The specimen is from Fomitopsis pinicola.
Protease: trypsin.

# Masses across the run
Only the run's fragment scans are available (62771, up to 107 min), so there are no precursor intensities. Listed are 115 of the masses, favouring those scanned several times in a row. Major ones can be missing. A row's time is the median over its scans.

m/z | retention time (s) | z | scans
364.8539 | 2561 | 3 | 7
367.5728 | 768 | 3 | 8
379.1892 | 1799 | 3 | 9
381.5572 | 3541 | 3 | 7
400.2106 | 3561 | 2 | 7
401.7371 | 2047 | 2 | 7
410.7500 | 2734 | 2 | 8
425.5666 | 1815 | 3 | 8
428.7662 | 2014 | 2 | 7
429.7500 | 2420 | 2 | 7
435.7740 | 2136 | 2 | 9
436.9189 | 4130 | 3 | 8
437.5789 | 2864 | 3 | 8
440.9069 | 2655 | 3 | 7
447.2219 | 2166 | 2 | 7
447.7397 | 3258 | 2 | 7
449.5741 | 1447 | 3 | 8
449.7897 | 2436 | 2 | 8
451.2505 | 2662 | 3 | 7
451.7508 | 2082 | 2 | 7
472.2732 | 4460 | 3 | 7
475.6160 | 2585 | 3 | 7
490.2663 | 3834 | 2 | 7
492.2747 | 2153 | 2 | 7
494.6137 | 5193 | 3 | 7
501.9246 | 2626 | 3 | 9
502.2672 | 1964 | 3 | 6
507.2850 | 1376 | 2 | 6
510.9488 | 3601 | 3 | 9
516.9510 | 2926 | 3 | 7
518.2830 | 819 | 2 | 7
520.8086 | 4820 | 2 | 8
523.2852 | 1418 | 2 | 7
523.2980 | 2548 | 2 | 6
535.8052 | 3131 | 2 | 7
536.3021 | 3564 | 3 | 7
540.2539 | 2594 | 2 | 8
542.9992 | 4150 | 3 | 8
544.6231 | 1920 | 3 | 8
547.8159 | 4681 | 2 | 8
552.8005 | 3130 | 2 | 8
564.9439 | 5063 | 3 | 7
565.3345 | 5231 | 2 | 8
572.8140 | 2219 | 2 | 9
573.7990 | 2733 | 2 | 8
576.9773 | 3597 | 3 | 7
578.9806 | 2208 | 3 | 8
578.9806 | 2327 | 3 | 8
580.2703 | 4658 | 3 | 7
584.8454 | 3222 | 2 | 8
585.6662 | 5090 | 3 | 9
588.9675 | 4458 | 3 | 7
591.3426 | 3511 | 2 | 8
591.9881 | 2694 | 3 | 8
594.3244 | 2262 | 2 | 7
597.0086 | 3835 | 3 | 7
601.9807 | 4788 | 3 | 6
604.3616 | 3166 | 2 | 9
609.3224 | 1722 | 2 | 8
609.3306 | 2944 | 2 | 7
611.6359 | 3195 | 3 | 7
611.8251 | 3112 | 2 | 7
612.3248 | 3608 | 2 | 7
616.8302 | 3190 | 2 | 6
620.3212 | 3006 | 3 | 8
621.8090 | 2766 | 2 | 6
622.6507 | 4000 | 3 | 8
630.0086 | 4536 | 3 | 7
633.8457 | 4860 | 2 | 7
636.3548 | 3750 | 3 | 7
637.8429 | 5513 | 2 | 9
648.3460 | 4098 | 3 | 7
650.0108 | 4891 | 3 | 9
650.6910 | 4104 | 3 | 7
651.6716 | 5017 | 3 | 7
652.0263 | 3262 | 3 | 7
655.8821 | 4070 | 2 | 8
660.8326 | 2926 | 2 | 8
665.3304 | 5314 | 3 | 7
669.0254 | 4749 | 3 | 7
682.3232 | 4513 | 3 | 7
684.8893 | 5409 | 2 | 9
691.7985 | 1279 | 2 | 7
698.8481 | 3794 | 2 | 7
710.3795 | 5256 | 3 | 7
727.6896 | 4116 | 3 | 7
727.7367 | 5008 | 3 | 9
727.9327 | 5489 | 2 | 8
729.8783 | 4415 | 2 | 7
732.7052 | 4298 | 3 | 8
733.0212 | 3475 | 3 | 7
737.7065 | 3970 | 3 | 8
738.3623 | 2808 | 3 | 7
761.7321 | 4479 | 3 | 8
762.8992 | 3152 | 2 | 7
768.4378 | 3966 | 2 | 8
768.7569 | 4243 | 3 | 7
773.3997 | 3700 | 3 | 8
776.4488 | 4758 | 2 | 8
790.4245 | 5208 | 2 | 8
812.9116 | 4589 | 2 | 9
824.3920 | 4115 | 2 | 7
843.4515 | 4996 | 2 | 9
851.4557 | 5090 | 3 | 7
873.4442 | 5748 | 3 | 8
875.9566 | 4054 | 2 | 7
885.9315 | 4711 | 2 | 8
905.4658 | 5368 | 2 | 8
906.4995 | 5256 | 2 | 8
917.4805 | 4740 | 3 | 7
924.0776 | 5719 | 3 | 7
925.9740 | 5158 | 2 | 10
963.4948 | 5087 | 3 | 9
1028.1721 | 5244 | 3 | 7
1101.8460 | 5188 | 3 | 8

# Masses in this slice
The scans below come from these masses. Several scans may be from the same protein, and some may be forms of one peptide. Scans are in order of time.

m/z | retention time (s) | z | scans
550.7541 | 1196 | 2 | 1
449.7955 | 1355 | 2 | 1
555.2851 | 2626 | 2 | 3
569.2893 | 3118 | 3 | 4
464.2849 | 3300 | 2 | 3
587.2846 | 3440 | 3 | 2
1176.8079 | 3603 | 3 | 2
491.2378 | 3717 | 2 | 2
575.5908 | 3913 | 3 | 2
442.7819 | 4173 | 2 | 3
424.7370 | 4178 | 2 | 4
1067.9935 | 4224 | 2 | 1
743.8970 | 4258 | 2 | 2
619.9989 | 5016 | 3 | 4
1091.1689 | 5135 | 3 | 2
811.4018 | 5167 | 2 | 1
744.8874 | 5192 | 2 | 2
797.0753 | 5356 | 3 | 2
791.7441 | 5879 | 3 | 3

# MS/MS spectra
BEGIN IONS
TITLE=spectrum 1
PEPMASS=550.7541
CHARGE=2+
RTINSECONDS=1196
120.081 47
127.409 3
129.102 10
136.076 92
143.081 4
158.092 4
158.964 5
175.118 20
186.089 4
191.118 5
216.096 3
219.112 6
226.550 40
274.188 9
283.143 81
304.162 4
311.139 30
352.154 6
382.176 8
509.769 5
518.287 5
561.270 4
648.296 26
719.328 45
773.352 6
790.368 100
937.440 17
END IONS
Peak assignments: 120.081 -> imm(F), 136.076 -> imm(Y), 143.081 -> internal-AA, 158.092 -> y1-NH3+, 175.118 -> y1+, 191.118 -> internal-FA-CO, 216.096 -> internal-SQ, 219.112 -> internal-FA, 283.143 -> a2+, 304.162 -> y2+, 311.139 -> b2+, 382.176 -> b3+, 561.270 -> y4+, 648.296 -> y5+, 719.328 -> y6+, 773.352 -> y7-NH3+, 790.368 -> y7+, 937.440 -> y8+
Candidate sequences:
- YFAASQEER | 99%
Source protein: Cyclase (FOMPIDRAFT_1051572, S8FIZ1, Fomitopsis schrenkii)

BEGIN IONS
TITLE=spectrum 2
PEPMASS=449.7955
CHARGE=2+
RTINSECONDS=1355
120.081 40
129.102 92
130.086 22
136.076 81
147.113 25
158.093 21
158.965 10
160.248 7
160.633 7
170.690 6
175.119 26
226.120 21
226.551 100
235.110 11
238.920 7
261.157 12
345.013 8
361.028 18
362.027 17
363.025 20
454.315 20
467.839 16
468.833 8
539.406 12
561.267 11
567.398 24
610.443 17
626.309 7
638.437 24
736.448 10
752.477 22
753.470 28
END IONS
Peak assignments: 129.102 -> y1-H2O+, 130.086 -> y1-NH3+, 147.113 -> y1+, 261.157 -> y2+, 454.315 -> b4+, 539.406 -> a5+, 567.398 -> b5+, 610.443 -> a6+, 638.437 -> b6+, 752.477 -> b7+
Candidate sequences:
- RLLALANK | 80%
Source protein: Uncharacterized protein (FOMPIDRAFT_97689, S8E459, Fomitopsis schrenkii), if the peptide is right

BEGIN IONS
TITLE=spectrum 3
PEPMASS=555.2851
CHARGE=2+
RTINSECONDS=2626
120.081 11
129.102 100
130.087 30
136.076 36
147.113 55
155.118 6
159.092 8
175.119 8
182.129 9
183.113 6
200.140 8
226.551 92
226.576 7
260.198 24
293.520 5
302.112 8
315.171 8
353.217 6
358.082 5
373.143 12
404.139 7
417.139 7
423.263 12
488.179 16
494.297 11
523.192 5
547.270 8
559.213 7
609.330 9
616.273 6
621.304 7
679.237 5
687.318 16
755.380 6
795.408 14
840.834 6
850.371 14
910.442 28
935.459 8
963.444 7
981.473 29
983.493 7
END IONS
Peak assignments: 129.102 -> y1-H2O+, 130.087 -> y1-NH3+, 136.076 -> imm(Y), 147.113 -> y1+, 159.092 -> imm(W), 182.129 -> b2-H2O+, 183.113 -> b2-NH3+, 200.140 -> b2+, 260.198 -> y2+, 302.112 -> internal-DW, 315.171 -> b3+, 423.263 -> y3+, 488.179 -> internal-ADWD, 494.297 -> y4+, 609.330 -> y5+, 616.273 -> b5+, 687.318 -> b6+, 795.408 -> y6+, 850.371 -> b7+, 910.442 -> y7+, 963.444 -> b8+, 981.473 -> y8+
Candidate sequences:
- KADWDAYLK | 99%
Source protein: 5-methyltetrahydropteroyltriglutamate--homocysteine S-methyltransferase (FOMPIDRAFT_1022298, S8EFF6, Fomitopsis schrenkii)

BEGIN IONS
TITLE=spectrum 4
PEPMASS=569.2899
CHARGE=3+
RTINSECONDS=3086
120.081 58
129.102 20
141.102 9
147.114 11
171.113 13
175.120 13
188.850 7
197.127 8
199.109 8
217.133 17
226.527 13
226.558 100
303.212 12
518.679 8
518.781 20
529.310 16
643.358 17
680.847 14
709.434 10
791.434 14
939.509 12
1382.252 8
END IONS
Peak assignments: 120.081 -> imm(F), 171.113 -> a2+, 175.120 -> y1+, 199.109 -> b2+, 303.212 -> y2+, 529.310 -> y4+, 643.358 -> y5+, 680.847 -> y12++
Candidate sequences:
- TPFPATSDFVNPEKR | 90%
Source protein: Uncharacterized protein (FOMPIDRAFT_97689, S8E459, Fomitopsis schrenkii)

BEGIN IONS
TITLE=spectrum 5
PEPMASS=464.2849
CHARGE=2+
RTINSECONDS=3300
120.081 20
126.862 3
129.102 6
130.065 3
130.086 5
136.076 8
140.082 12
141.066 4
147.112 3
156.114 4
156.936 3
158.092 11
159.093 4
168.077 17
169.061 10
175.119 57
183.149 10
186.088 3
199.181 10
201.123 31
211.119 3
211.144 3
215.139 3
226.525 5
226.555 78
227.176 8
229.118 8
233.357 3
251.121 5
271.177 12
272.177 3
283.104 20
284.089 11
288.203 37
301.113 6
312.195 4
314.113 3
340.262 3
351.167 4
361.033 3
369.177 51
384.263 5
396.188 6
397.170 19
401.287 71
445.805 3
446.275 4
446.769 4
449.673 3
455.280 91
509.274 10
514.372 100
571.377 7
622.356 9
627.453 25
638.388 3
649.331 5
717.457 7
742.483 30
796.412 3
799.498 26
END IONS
Peak assignments: 158.092 -> a2+, 168.077 -> b2-H2O+, 169.061 -> b2-NH3+, 175.119 -> y1+, 186.088 -> b2+, 199.181 -> internal-IL-CO, 201.123 -> internal-DI-CO, 227.176 -> internal-IL, 229.118 -> internal-DI, 271.177 -> y2-NH3+, 283.104 -> b3-H2O+, 284.089 -> b3-NH3+, 288.203 -> y2+, 301.113 -> b3+, 340.262 -> internal-ILI, 384.263 -> y3-NH3+, 396.188 -> b4-H2O+, 397.170 -> b4-NH3+, 401.287 -> y3+, 455.280 -> precursor-H2O++, 509.274 -> b5-H2O+, 514.372 -> y4+, 622.356 -> b6-H2O+, 627.453 -> y5+, 742.483 -> y6+, 799.498 -> y7+
Candidate sequences:
- QGDILILR | 95%
- QGDILLLR | 5%
The I/L forms fit the peaks equally well.
Source protein: Cyclase (FOMPIDRAFT_1051572, S8FIZ1, Fomitopsis schrenkii)

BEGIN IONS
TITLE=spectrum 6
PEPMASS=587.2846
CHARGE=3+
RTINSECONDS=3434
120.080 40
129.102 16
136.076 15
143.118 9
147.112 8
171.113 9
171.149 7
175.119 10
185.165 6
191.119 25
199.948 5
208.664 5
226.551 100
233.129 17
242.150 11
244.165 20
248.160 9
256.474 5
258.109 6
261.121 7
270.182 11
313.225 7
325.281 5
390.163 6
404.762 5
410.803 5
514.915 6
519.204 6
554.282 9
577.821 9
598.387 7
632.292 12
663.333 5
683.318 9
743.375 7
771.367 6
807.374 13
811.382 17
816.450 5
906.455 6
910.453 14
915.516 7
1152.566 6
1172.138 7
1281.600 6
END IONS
Peak assignments: 120.080 -> imm(F), 136.076 -> imm(Y), 175.119 -> y1+, 191.119 -> a2+, 390.163 -> internal-PYE, 519.204 -> internal-PYEE, 554.282 -> y4+, 632.292 -> internal-PYEEL, 683.318 -> y5+, 771.367 -> y12++, 811.382 -> y6+, 910.453 -> y7+, 1152.566 -> y9+, 1281.600 -> y10+
Candidate sequences:
- AFPYEELVQENQHR | 99%
Source protein: Uncharacterized protein (FOMPIDRAFT_97689, S8E459, Fomitopsis schrenkii)

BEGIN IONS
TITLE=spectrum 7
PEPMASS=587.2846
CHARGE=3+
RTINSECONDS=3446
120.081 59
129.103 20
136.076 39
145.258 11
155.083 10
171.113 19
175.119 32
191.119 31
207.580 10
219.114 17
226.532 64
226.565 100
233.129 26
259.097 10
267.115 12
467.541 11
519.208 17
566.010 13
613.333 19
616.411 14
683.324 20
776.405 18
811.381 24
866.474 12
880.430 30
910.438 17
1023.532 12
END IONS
Same precursor as scan 6 and at about the same time. Recurring here: scan 6's y1+, y5+, y6+ and y7+.
Peak assignments: 120.081 -> imm(F), 136.076 -> imm(Y), 175.119 -> y1+, 191.119 -> a2+, 219.114 -> b2+, 519.208 -> internal-PYEE, 683.324 -> y5+, 811.381 -> y6+, 880.430 -> precursor++, 910.438 -> y7+, 1023.532 -> y8+
Candidate sequences:
- AFPYEELVQENQHR | 90%
Source protein: Uncharacterized protein (FOMPIDRAFT_97689, S8E459, Fomitopsis schrenkii)

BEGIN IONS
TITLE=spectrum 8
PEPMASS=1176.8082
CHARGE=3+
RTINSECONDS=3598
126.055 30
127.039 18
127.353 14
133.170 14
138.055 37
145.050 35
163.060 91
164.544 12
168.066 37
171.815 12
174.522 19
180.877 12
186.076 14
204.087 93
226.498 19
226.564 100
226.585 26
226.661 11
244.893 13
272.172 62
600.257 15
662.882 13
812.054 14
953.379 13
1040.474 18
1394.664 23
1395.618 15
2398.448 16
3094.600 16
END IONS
Peak assignments: none made
Candidate sequences: no confident match

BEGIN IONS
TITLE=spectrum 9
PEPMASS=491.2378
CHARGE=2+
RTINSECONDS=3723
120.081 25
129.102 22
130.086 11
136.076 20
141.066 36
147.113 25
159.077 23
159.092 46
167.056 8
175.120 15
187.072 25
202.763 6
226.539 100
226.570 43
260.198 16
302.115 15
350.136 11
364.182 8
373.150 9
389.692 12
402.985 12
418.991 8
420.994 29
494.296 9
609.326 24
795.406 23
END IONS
Against scan 3, this peptide measures about 128.09 Da lighter. Recurring here: that scan's y1+, y2+, y4+, y5+ and y6+. Shifted by that mass: scan 3's b3+ to 187.072 (b2+ here).
Peak assignments: 129.102 -> y1-H2O+, 130.086 -> y1-NH3+, 136.076 -> imm(Y), 147.113 -> y1+, 159.077 -> a2+, 159.092 -> imm(W), 187.072 -> b2+, 260.198 -> y2+, 302.115 -> internal-DW, 350.136 -> internal-DAY, 373.150 -> b3+, 389.692 -> y6-NH3++, 494.296 -> y4+, 609.326 -> y5+, 795.406 -> y6+
Candidate sequences:
- ADWDAYLK | 99%
Source protein: 5-methyltetrahydropteroyltriglutamate--homocysteine S-methyltransferase (FOMPIDRAFT_1022298, S8EFF6, Fomitopsis schrenkii)

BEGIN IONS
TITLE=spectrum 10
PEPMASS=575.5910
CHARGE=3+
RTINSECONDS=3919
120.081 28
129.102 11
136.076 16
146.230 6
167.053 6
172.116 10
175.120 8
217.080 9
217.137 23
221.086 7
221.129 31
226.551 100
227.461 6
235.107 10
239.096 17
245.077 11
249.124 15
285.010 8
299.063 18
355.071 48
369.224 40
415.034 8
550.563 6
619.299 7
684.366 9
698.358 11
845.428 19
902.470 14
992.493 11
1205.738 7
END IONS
Peak assignments: 120.081 -> imm(F), 175.120 -> y1+, 217.137 -> a2+, 698.358 -> y6+, 845.428 -> y7+, 992.493 -> y8+
Candidate sequences:
- MLDEDEFFSEHGIR | 90%
Source protein: Uncharacterized protein (FOMPIDRAFT_97689, S8E459, Fomitopsis schrenkii)

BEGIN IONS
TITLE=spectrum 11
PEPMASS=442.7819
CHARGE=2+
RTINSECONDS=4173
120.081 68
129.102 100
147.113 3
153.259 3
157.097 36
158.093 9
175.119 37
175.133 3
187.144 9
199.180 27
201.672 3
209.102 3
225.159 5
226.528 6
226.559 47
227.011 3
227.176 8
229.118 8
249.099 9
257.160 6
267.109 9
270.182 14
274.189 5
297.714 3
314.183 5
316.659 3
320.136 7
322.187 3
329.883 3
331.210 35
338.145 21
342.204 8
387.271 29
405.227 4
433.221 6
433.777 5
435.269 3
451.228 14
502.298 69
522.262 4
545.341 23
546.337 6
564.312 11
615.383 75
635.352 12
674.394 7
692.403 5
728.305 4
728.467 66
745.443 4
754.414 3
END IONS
Peak assignments: 129.102 -> a2+, 157.097 -> b2+, 158.093 -> y1-NH3+, 175.119 -> y1+, 199.180 -> internal-LL-CO, 227.176 -> internal-LL, 229.118 -> internal-LD, 257.160 -> y2-NH3+, 270.182 -> b3+, 274.189 -> y2+, 342.204 -> internal-LLD, 387.271 -> y3+, 433.777 -> precursor-H2O++, 502.298 -> y4+, 615.383 -> y5+, 728.467 -> y6+
Candidate sequences:
- GVLLDLVR | 95%
- GVLLDIVR | 5%
The I/L forms fit the peaks equally well.
Source protein: Cyclase (FOMPIDRAFT_1051572, S8FIZ1, Fomitopsis schrenkii)

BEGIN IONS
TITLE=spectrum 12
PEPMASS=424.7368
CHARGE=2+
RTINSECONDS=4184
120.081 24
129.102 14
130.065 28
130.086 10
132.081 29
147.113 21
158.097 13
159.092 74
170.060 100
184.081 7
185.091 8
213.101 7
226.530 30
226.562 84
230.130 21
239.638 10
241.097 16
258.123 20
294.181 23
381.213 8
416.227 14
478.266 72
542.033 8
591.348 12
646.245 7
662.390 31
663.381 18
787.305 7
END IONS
Peak assignments: 120.081 -> imm(F), 129.102 -> y1-H2O+, 130.086 -> y1-NH3+, 147.113 -> y1+, 159.092 -> imm(W), 185.091 -> internal-PS, 230.130 -> a2+, 239.638 -> y4++, 258.123 -> b2+, 294.181 -> y2+, 381.213 -> y3+, 416.227 -> precursor-NH3++, 478.266 -> y4+, 591.348 -> y5+, 662.390 -> y6+
Candidate sequences:
- WALPSFK | 99%
Source protein: 5-methyltetrahydropteroyltriglutamate--homocysteine S-methyltransferase (FOMPIDRAFT_1022298, S8EFF6, Fomitopsis schrenkii)

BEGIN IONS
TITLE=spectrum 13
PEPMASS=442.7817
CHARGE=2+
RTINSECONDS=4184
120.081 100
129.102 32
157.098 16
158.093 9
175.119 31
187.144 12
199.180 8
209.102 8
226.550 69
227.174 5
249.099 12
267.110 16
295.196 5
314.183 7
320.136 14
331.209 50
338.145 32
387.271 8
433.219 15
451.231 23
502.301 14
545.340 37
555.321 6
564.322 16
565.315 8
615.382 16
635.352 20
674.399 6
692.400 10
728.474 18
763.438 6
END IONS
The same precursor as scan 11 and at about the same time. Shared peaks include scan 11's b2+, y1+, y3+, y4+, y5+ and y6+.
Peak assignments: 129.102 -> a2+, 157.098 -> b2+, 158.093 -> y1-NH3+, 175.119 -> y1+, 387.271 -> y3+, 502.301 -> y4+, 615.382 -> y5+, 728.474 -> y6+
Candidate sequences:
- GVLLDLVR | 95%
- GVLLDIVR | 5%
The I/L forms fit the peaks equally well.
Source protein: Cyclase (FOMPIDRAFT_1051572, S8FIZ1, Fomitopsis schrenkii)

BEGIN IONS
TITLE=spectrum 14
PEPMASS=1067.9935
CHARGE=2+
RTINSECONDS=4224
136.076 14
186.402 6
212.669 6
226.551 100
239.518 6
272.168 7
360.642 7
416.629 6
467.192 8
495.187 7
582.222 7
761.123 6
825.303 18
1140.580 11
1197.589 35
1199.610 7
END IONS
Peak assignments: 136.076 -> imm(Y), 272.168 -> y2+, 467.192 -> a4+, 495.187 -> b4+, 582.222 -> b5+, 825.303 -> b7+, 1140.580 -> y10+, 1197.589 -> y11+
Candidate sequences:
- (pyro)-QYGYSNEIGPGVYDIHSPR | 90%
Source protein: 5-methyltetrahydropteroyltriglutamate--homocysteine S-methyltransferase (FOMPIDRAFT_1022298, S8EFF6, Fomitopsis schrenkii)

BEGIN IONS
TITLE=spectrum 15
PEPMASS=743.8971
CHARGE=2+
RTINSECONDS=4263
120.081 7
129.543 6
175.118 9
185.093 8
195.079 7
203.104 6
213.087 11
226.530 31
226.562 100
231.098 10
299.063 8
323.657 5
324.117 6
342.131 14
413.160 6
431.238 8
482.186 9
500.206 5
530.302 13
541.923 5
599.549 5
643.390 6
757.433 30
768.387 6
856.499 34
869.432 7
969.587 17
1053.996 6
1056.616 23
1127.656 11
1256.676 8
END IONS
Peak assignments: 175.118 -> y1+, 203.104 -> a2+, 213.087 -> b2-H2O+, 231.098 -> b2+, 342.131 -> b3-H2O+, 413.160 -> b4-H2O+, 431.238 -> y4+, 500.206 -> b5-H2O+, 530.302 -> y5+, 643.390 -> y6+, 757.433 -> y7+, 856.499 -> y8+, 969.587 -> y9+, 1056.616 -> y10+, 1127.656 -> y11+, 1256.676 -> y12+
Candidate sequences:
- ETEASLVNLVNAAR | 99%
Source protein: 5-methyltetrahydropteroyltriglutamate--homocysteine S-methyltransferase (FOMPIDRAFT_1022298, S8EFF6, Fomitopsis schrenkii)

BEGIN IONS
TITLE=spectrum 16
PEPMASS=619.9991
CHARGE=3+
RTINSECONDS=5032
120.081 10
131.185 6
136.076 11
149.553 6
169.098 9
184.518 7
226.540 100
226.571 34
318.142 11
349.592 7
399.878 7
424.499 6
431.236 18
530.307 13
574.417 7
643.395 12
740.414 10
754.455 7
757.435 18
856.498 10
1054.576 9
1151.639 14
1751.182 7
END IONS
Compared with scan 15, this peptide measures about 371.20 Da heavier. Shared peaks include that scan's y4+, y5+, y6+, y7+ and y8+.
Peak assignments: 431.236 -> y4+, 530.307 -> y5+, 643.395 -> y6+, 740.414 -> y7-NH3+, 757.435 -> y7+, 856.498 -> y8+
Candidate sequences:
- GWKETEASLVNLVNAAR | 90%
Source protein: 5-methyltetrahydropteroyltriglutamate--homocysteine S-methyltransferase (FOMPIDRAFT_1022298, S8EFF6, Fomitopsis schrenkii)

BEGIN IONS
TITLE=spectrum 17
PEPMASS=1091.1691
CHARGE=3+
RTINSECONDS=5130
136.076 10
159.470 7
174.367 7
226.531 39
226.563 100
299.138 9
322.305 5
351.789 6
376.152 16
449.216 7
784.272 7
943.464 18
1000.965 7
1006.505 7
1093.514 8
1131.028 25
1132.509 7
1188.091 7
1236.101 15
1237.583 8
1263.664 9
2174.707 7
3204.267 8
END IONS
Peak assignments: 136.076 -> imm(Y), 299.138 -> a2+, 376.152 -> internal-PYD, 449.216 -> y4+, 784.272 -> b7-NH3+, 943.464 -> y17++, 1000.965 -> y18++, 1006.505 -> y9+, 1093.514 -> y10+, 1131.028 -> y20++, 1236.101 -> y22++
Candidate sequences:
- YYTDSGNPLPYDPWTTHGISVSELEAC(cam)AK | 90%
Source protein: Cyclase (FOMPIDRAFT_1051572, S8FIZ1, Fomitopsis schrenkii)

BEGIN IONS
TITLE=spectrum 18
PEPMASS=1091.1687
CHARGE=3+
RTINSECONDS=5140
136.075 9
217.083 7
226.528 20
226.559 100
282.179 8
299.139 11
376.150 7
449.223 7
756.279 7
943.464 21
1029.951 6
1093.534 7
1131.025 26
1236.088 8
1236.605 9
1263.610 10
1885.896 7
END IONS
Same precursor as scan 17 and at about the same time. Recurring here: scan 17's y4+, y10+, y17++, y20++ and y22++.
Peak assignments: 136.075 -> imm(Y), 299.139 -> a2+, 376.150 -> internal-PYD, 449.223 -> y4+, 943.464 -> y17++, 1093.534 -> y10+, 1131.025 -> y20++, 1236.088 -> y22++, 1263.610 -> y12+, 1885.896 -> y17+
Candidate sequences:
- YYTDSGNPLPYDPWTTHGISVSELEAC(cam)AK | 60%
Source protein: Cyclase (FOMPIDRAFT_1051572, S8FIZ1, Fomitopsis schrenkii), if the peptide is right

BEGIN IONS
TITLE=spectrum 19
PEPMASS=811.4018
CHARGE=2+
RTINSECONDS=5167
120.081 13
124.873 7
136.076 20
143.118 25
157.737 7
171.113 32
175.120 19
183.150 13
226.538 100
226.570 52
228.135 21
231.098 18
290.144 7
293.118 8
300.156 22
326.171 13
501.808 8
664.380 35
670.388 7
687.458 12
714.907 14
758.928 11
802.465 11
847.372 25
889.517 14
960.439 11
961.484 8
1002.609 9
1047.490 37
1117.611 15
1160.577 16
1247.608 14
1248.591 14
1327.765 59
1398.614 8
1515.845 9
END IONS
Peak assignments: 120.081 -> imm(F), 175.120 -> y1+, 228.135 -> b2+, 290.144 -> y2+, 847.372 -> y6+, 1047.490 -> y8+, 1160.577 -> y9+, 1247.608 -> y10+
Candidate sequences:
- LNFSLSLWNEQDR | 99%
Source protein: Uncharacterized protein (FOMPIDRAFT_97689, S8E459, Fomitopsis schrenkii)
Apparently also in the isolation window: AVEYLTEISTPIDLSDKSALLR (3+), giving 171.113 -> b2+, 300.156 -> b3+, 687.458 -> y6+, 889.517 -> y8+, 1327.765 -> y12+, 1515.845 -> y14+

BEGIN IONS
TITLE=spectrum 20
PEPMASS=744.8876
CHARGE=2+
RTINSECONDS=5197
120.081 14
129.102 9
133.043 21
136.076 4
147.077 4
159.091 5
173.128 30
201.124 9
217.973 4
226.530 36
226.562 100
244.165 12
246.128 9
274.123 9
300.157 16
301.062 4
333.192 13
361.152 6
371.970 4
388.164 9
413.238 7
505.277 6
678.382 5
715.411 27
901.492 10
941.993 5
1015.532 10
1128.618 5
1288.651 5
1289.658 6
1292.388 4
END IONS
Peak assignments: 120.081 -> imm(F), 129.102 -> y1-H2O+, 133.043 -> imm(C(cam)), 159.091 -> imm(W), 173.128 -> a2+, 201.124 -> b2+, 244.165 -> y2+, 361.152 -> b3+, 388.164 -> internal-C(cam)LN, 505.277 -> y4+, 715.411 -> y6+, 901.492 -> y7+, 1015.532 -> y8+, 1128.618 -> y9+, 1288.651 -> y10+, 1289.658 -> y10+ isotope
Candidate sequences:
- TVC(cam)LNWPINFPK | 99%
Source protein: Cyclase (FOMPIDRAFT_1051572, S8FIZ1, Fomitopsis schrenkii)

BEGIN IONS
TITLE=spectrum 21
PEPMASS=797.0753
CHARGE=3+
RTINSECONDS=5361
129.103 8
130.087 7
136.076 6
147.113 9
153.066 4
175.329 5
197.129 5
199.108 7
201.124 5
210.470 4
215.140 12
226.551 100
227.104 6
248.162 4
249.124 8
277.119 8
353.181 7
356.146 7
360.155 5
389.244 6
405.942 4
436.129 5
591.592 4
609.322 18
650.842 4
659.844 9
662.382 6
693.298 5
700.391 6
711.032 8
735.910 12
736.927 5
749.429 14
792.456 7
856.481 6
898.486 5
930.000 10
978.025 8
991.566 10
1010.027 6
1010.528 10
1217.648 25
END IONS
Peak assignments: 129.103 -> y1-H2O+, 130.087 -> y1-NH3+, 147.113 -> y1+, 215.140 -> a2+, 353.181 -> b3-H2O+, 389.244 -> y3+, 436.129 -> internal-QC(cam)M(ox), 700.391 -> y12++, 735.910 -> y13++, 792.456 -> y14++, 856.481 -> y15++, 930.000 -> y16++, 1010.027 -> y17++, 1010.528 -> y17++ isotope
Candidate sequences:
- ELQC(cam)M(ox)QLALALRDEVVDLEK | 90%
Source protein: 5-methyltetrahydropteroyltriglutamate--homocysteine S-methyltransferase (FOMPIDRAFT_1022298, S8EFF6, Fomitopsis schrenkii)

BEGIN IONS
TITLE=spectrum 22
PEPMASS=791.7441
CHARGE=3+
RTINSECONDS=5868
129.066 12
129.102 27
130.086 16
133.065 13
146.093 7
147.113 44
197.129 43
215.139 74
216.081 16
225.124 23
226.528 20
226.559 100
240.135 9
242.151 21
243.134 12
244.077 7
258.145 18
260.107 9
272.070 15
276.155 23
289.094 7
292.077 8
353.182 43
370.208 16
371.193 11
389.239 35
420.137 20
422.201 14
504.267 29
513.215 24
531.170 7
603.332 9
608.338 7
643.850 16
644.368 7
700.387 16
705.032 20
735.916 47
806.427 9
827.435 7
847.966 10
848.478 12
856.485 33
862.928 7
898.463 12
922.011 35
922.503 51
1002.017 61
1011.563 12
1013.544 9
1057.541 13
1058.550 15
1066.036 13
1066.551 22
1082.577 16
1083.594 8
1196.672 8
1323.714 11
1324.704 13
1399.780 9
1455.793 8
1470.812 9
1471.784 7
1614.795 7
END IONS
Against scan 21, this peptide measures about 15.99 Da lighter. Recurring here: that scan's y1+, y3+, y12++, y13++ and y15++. Moved by the same mass, divided by the ion's charge: that scan's y16++ to 922.011, y17++ to 1002.017.
Peak assignments: 129.102 -> y1-H2O+, 130.086 -> y1-NH3+, 147.113 -> y1+, 215.139 -> a2+, 225.124 -> b2-H2O+, 242.151 -> internal-LQ, 243.134 -> b2+, 258.145 -> y2-H2O+, 260.107 -> internal-MQ, 276.155 -> y2+, 292.077 -> internal-C(cam)M, 353.182 -> b3-H2O+, 371.193 -> b3+, 389.239 -> y3+, 420.137 -> internal-QC(cam)M, 504.267 -> y4+, 513.215 -> b4-H2O+, 603.332 -> y5+, 608.338 -> y10++, 643.850 -> y11++, 700.387 -> y12++, 735.916 -> y13++, 847.966 -> y15-NH3++, 856.485 -> y15++, 922.011 -> y16++, 1002.017 -> y17++, 1057.541 -> y18-NH3++, 1066.036 -> y18++, 1399.780 -> y12+, 1470.812 -> y13+
Candidate sequences:
- ELQC(cam)MQLALALRDEVVDLEK | 99%
Source protein: 5-methyltetrahydropteroyltriglutamate--homocysteine S-methyltransferase (FOMPIDRAFT_1022298, S8EFF6, Fomitopsis schrenkii)

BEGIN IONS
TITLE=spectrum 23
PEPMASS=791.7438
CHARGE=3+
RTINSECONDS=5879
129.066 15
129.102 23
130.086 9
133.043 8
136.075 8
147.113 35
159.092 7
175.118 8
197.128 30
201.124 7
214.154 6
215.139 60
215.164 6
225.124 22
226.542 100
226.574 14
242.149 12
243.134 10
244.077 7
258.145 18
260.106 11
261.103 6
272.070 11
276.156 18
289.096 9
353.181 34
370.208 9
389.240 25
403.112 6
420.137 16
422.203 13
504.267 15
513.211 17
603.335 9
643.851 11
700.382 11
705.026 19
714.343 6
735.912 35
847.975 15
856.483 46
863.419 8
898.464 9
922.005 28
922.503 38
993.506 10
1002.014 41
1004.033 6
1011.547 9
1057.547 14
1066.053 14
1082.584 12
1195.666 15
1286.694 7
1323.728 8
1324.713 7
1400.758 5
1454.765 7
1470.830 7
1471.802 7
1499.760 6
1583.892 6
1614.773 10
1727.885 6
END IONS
The same precursor as scan 22 and at about the same time. The peaks in common include that scan's y5+, y11++, y13+, y13++, y15++, y16++, y17++ and y18++.
Peak assignments: 129.102 -> y1-H2O+, 130.086 -> y1-NH3+, 133.043 -> imm(C(cam)), 147.113 -> y1+, 214.154 -> internal-LQ-CO, 215.139 -> a2+, 225.124 -> b2-H2O+, 242.149 -> internal-LQ, 243.134 -> b2+, 258.145 -> y2-H2O+, 260.106 -> internal-MQ, 261.103 -> internal-QC(cam)-CO, 276.156 -> y2+, 289.096 -> internal-QC(cam), 353.181 -> b3-H2O+, 389.240 -> y3+, 420.137 -> internal-QC(cam)M, 504.267 -> y4+, 513.211 -> b4-H2O+, 603.335 -> y5+, 643.851 -> y11++, 735.912 -> y13++, 847.975 -> y15-NH3++, 856.483 -> y15++, 922.005 -> y16++, 922.503 -> y16++ isotope, 993.506 -> y17-NH3++, 1002.014 -> y17++, 1066.053 -> y18++, 1286.694 -> y11+, 1470.830 -> y13+, 1583.892 -> y14+
Candidate sequences:
- ELQC(cam)MQLALALRDEVVDLEK | 99%
Source protein: 5-methyltetrahydropteroyltriglutamate--homocysteine S-methyltransferase (FOMPIDRAFT_1022298, S8EFF6, Fomitopsis schrenkii)

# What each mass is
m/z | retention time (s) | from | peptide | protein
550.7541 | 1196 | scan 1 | YFAASQEER | Cyclase (S8FIZ1)
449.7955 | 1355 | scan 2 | RLLALANK (uncertain) | Uncharacterized protein (S8E459), if the peptide is right
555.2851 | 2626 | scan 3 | KADWDAYLK | 5-methyltetrahydropteroyltriglutamate--homocysteine S-methyltransferase (S8EFF6)
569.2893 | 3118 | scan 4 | TPFPATSDFVNPEKR | Uncharacterized protein (S8E459)
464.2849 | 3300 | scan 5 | QGDILILR | Cyclase (S8FIZ1)
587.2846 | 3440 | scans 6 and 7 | AFPYEELVQENQHR | Uncharacterized protein (S8E459)
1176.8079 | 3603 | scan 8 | no label | -
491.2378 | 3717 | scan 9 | ADWDAYLK | 5-methyltetrahydropteroyltriglutamate--homocysteine S-methyltransferase (S8EFF6)
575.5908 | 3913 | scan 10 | MLDEDEFFSEHGIR | Uncharacterized protein (S8E459)
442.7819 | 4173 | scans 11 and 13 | GVLLDLVR | Cyclase (S8FIZ1)
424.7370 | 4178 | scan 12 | WALPSFK | 5-methyltetrahydropteroyltriglutamate--homocysteine S-methyltransferase (S8EFF6)
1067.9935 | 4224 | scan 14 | (pyro)-QYGYSNEIGPGVYDIHSPR | 5-methyltetrahydropteroyltriglutamate--homocysteine S-methyltransferase (S8EFF6)
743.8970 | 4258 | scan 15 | ETEASLVNLVNAAR | 5-methyltetrahydropteroyltriglutamate--homocysteine S-methyltransferase (S8EFF6)
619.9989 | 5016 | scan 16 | GWKETEASLVNLVNAAR | 5-methyltetrahydropteroyltriglutamate--homocysteine S-methyltransferase (S8EFF6)
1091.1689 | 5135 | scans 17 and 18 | YYTDSGNPLPYDPWTTHGISVSELEAC(cam)AK | Cyclase (S8FIZ1)
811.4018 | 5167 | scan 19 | LNFSLSLWNEQDR | Uncharacterized protein (S8E459)
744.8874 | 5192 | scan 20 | TVC(cam)LNWPINFPK | Cyclase (S8FIZ1)
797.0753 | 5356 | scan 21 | ELQC(cam)M(ox)QLALALRDEVVDLEK | 5-methyltetrahydropteroyltriglutamate--homocysteine S-methyltransferase (S8EFF6)
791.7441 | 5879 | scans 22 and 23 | ELQC(cam)MQLALALRDEVVDLEK | 5-methyltetrahydropteroyltriglutamate--homocysteine S-methyltransferase (S8EFF6)

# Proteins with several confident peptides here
- Scans 1, 5, 11, 13, 17 and 20: 5 peptides of Cyclase (FOMPIDRAFT_1051572, S8FIZ1, Fomitopsis schrenkii). These scans cover residues 57-68, 162-198, 206-213 and 220-228 of its 333 residues. Scan 18 may belong here too.
- Scans 3, 9, 12, 14, 15, 16, 21, 22 and 23: 7 peptides of 5-methyltetrahydropteroyltriglutamate--homocysteine S-methyltransferase (FOMPIDRAFT_1022298, S8EFF6, Fomitopsis schrenkii). These scans cover residues 581-600, 621-636, 689-707 and 742-758 of its 765 residues.
- Scans 4, 6, 7, 10 and 19: 4 peptides of Uncharacterized protein (FOMPIDRAFT_97689, S8E459, Fomitopsis schrenkii). These scans cover residues 159-171, 217-230, 434-448 and 870-883 of its 1097 residues. Scan 2 may belong here too.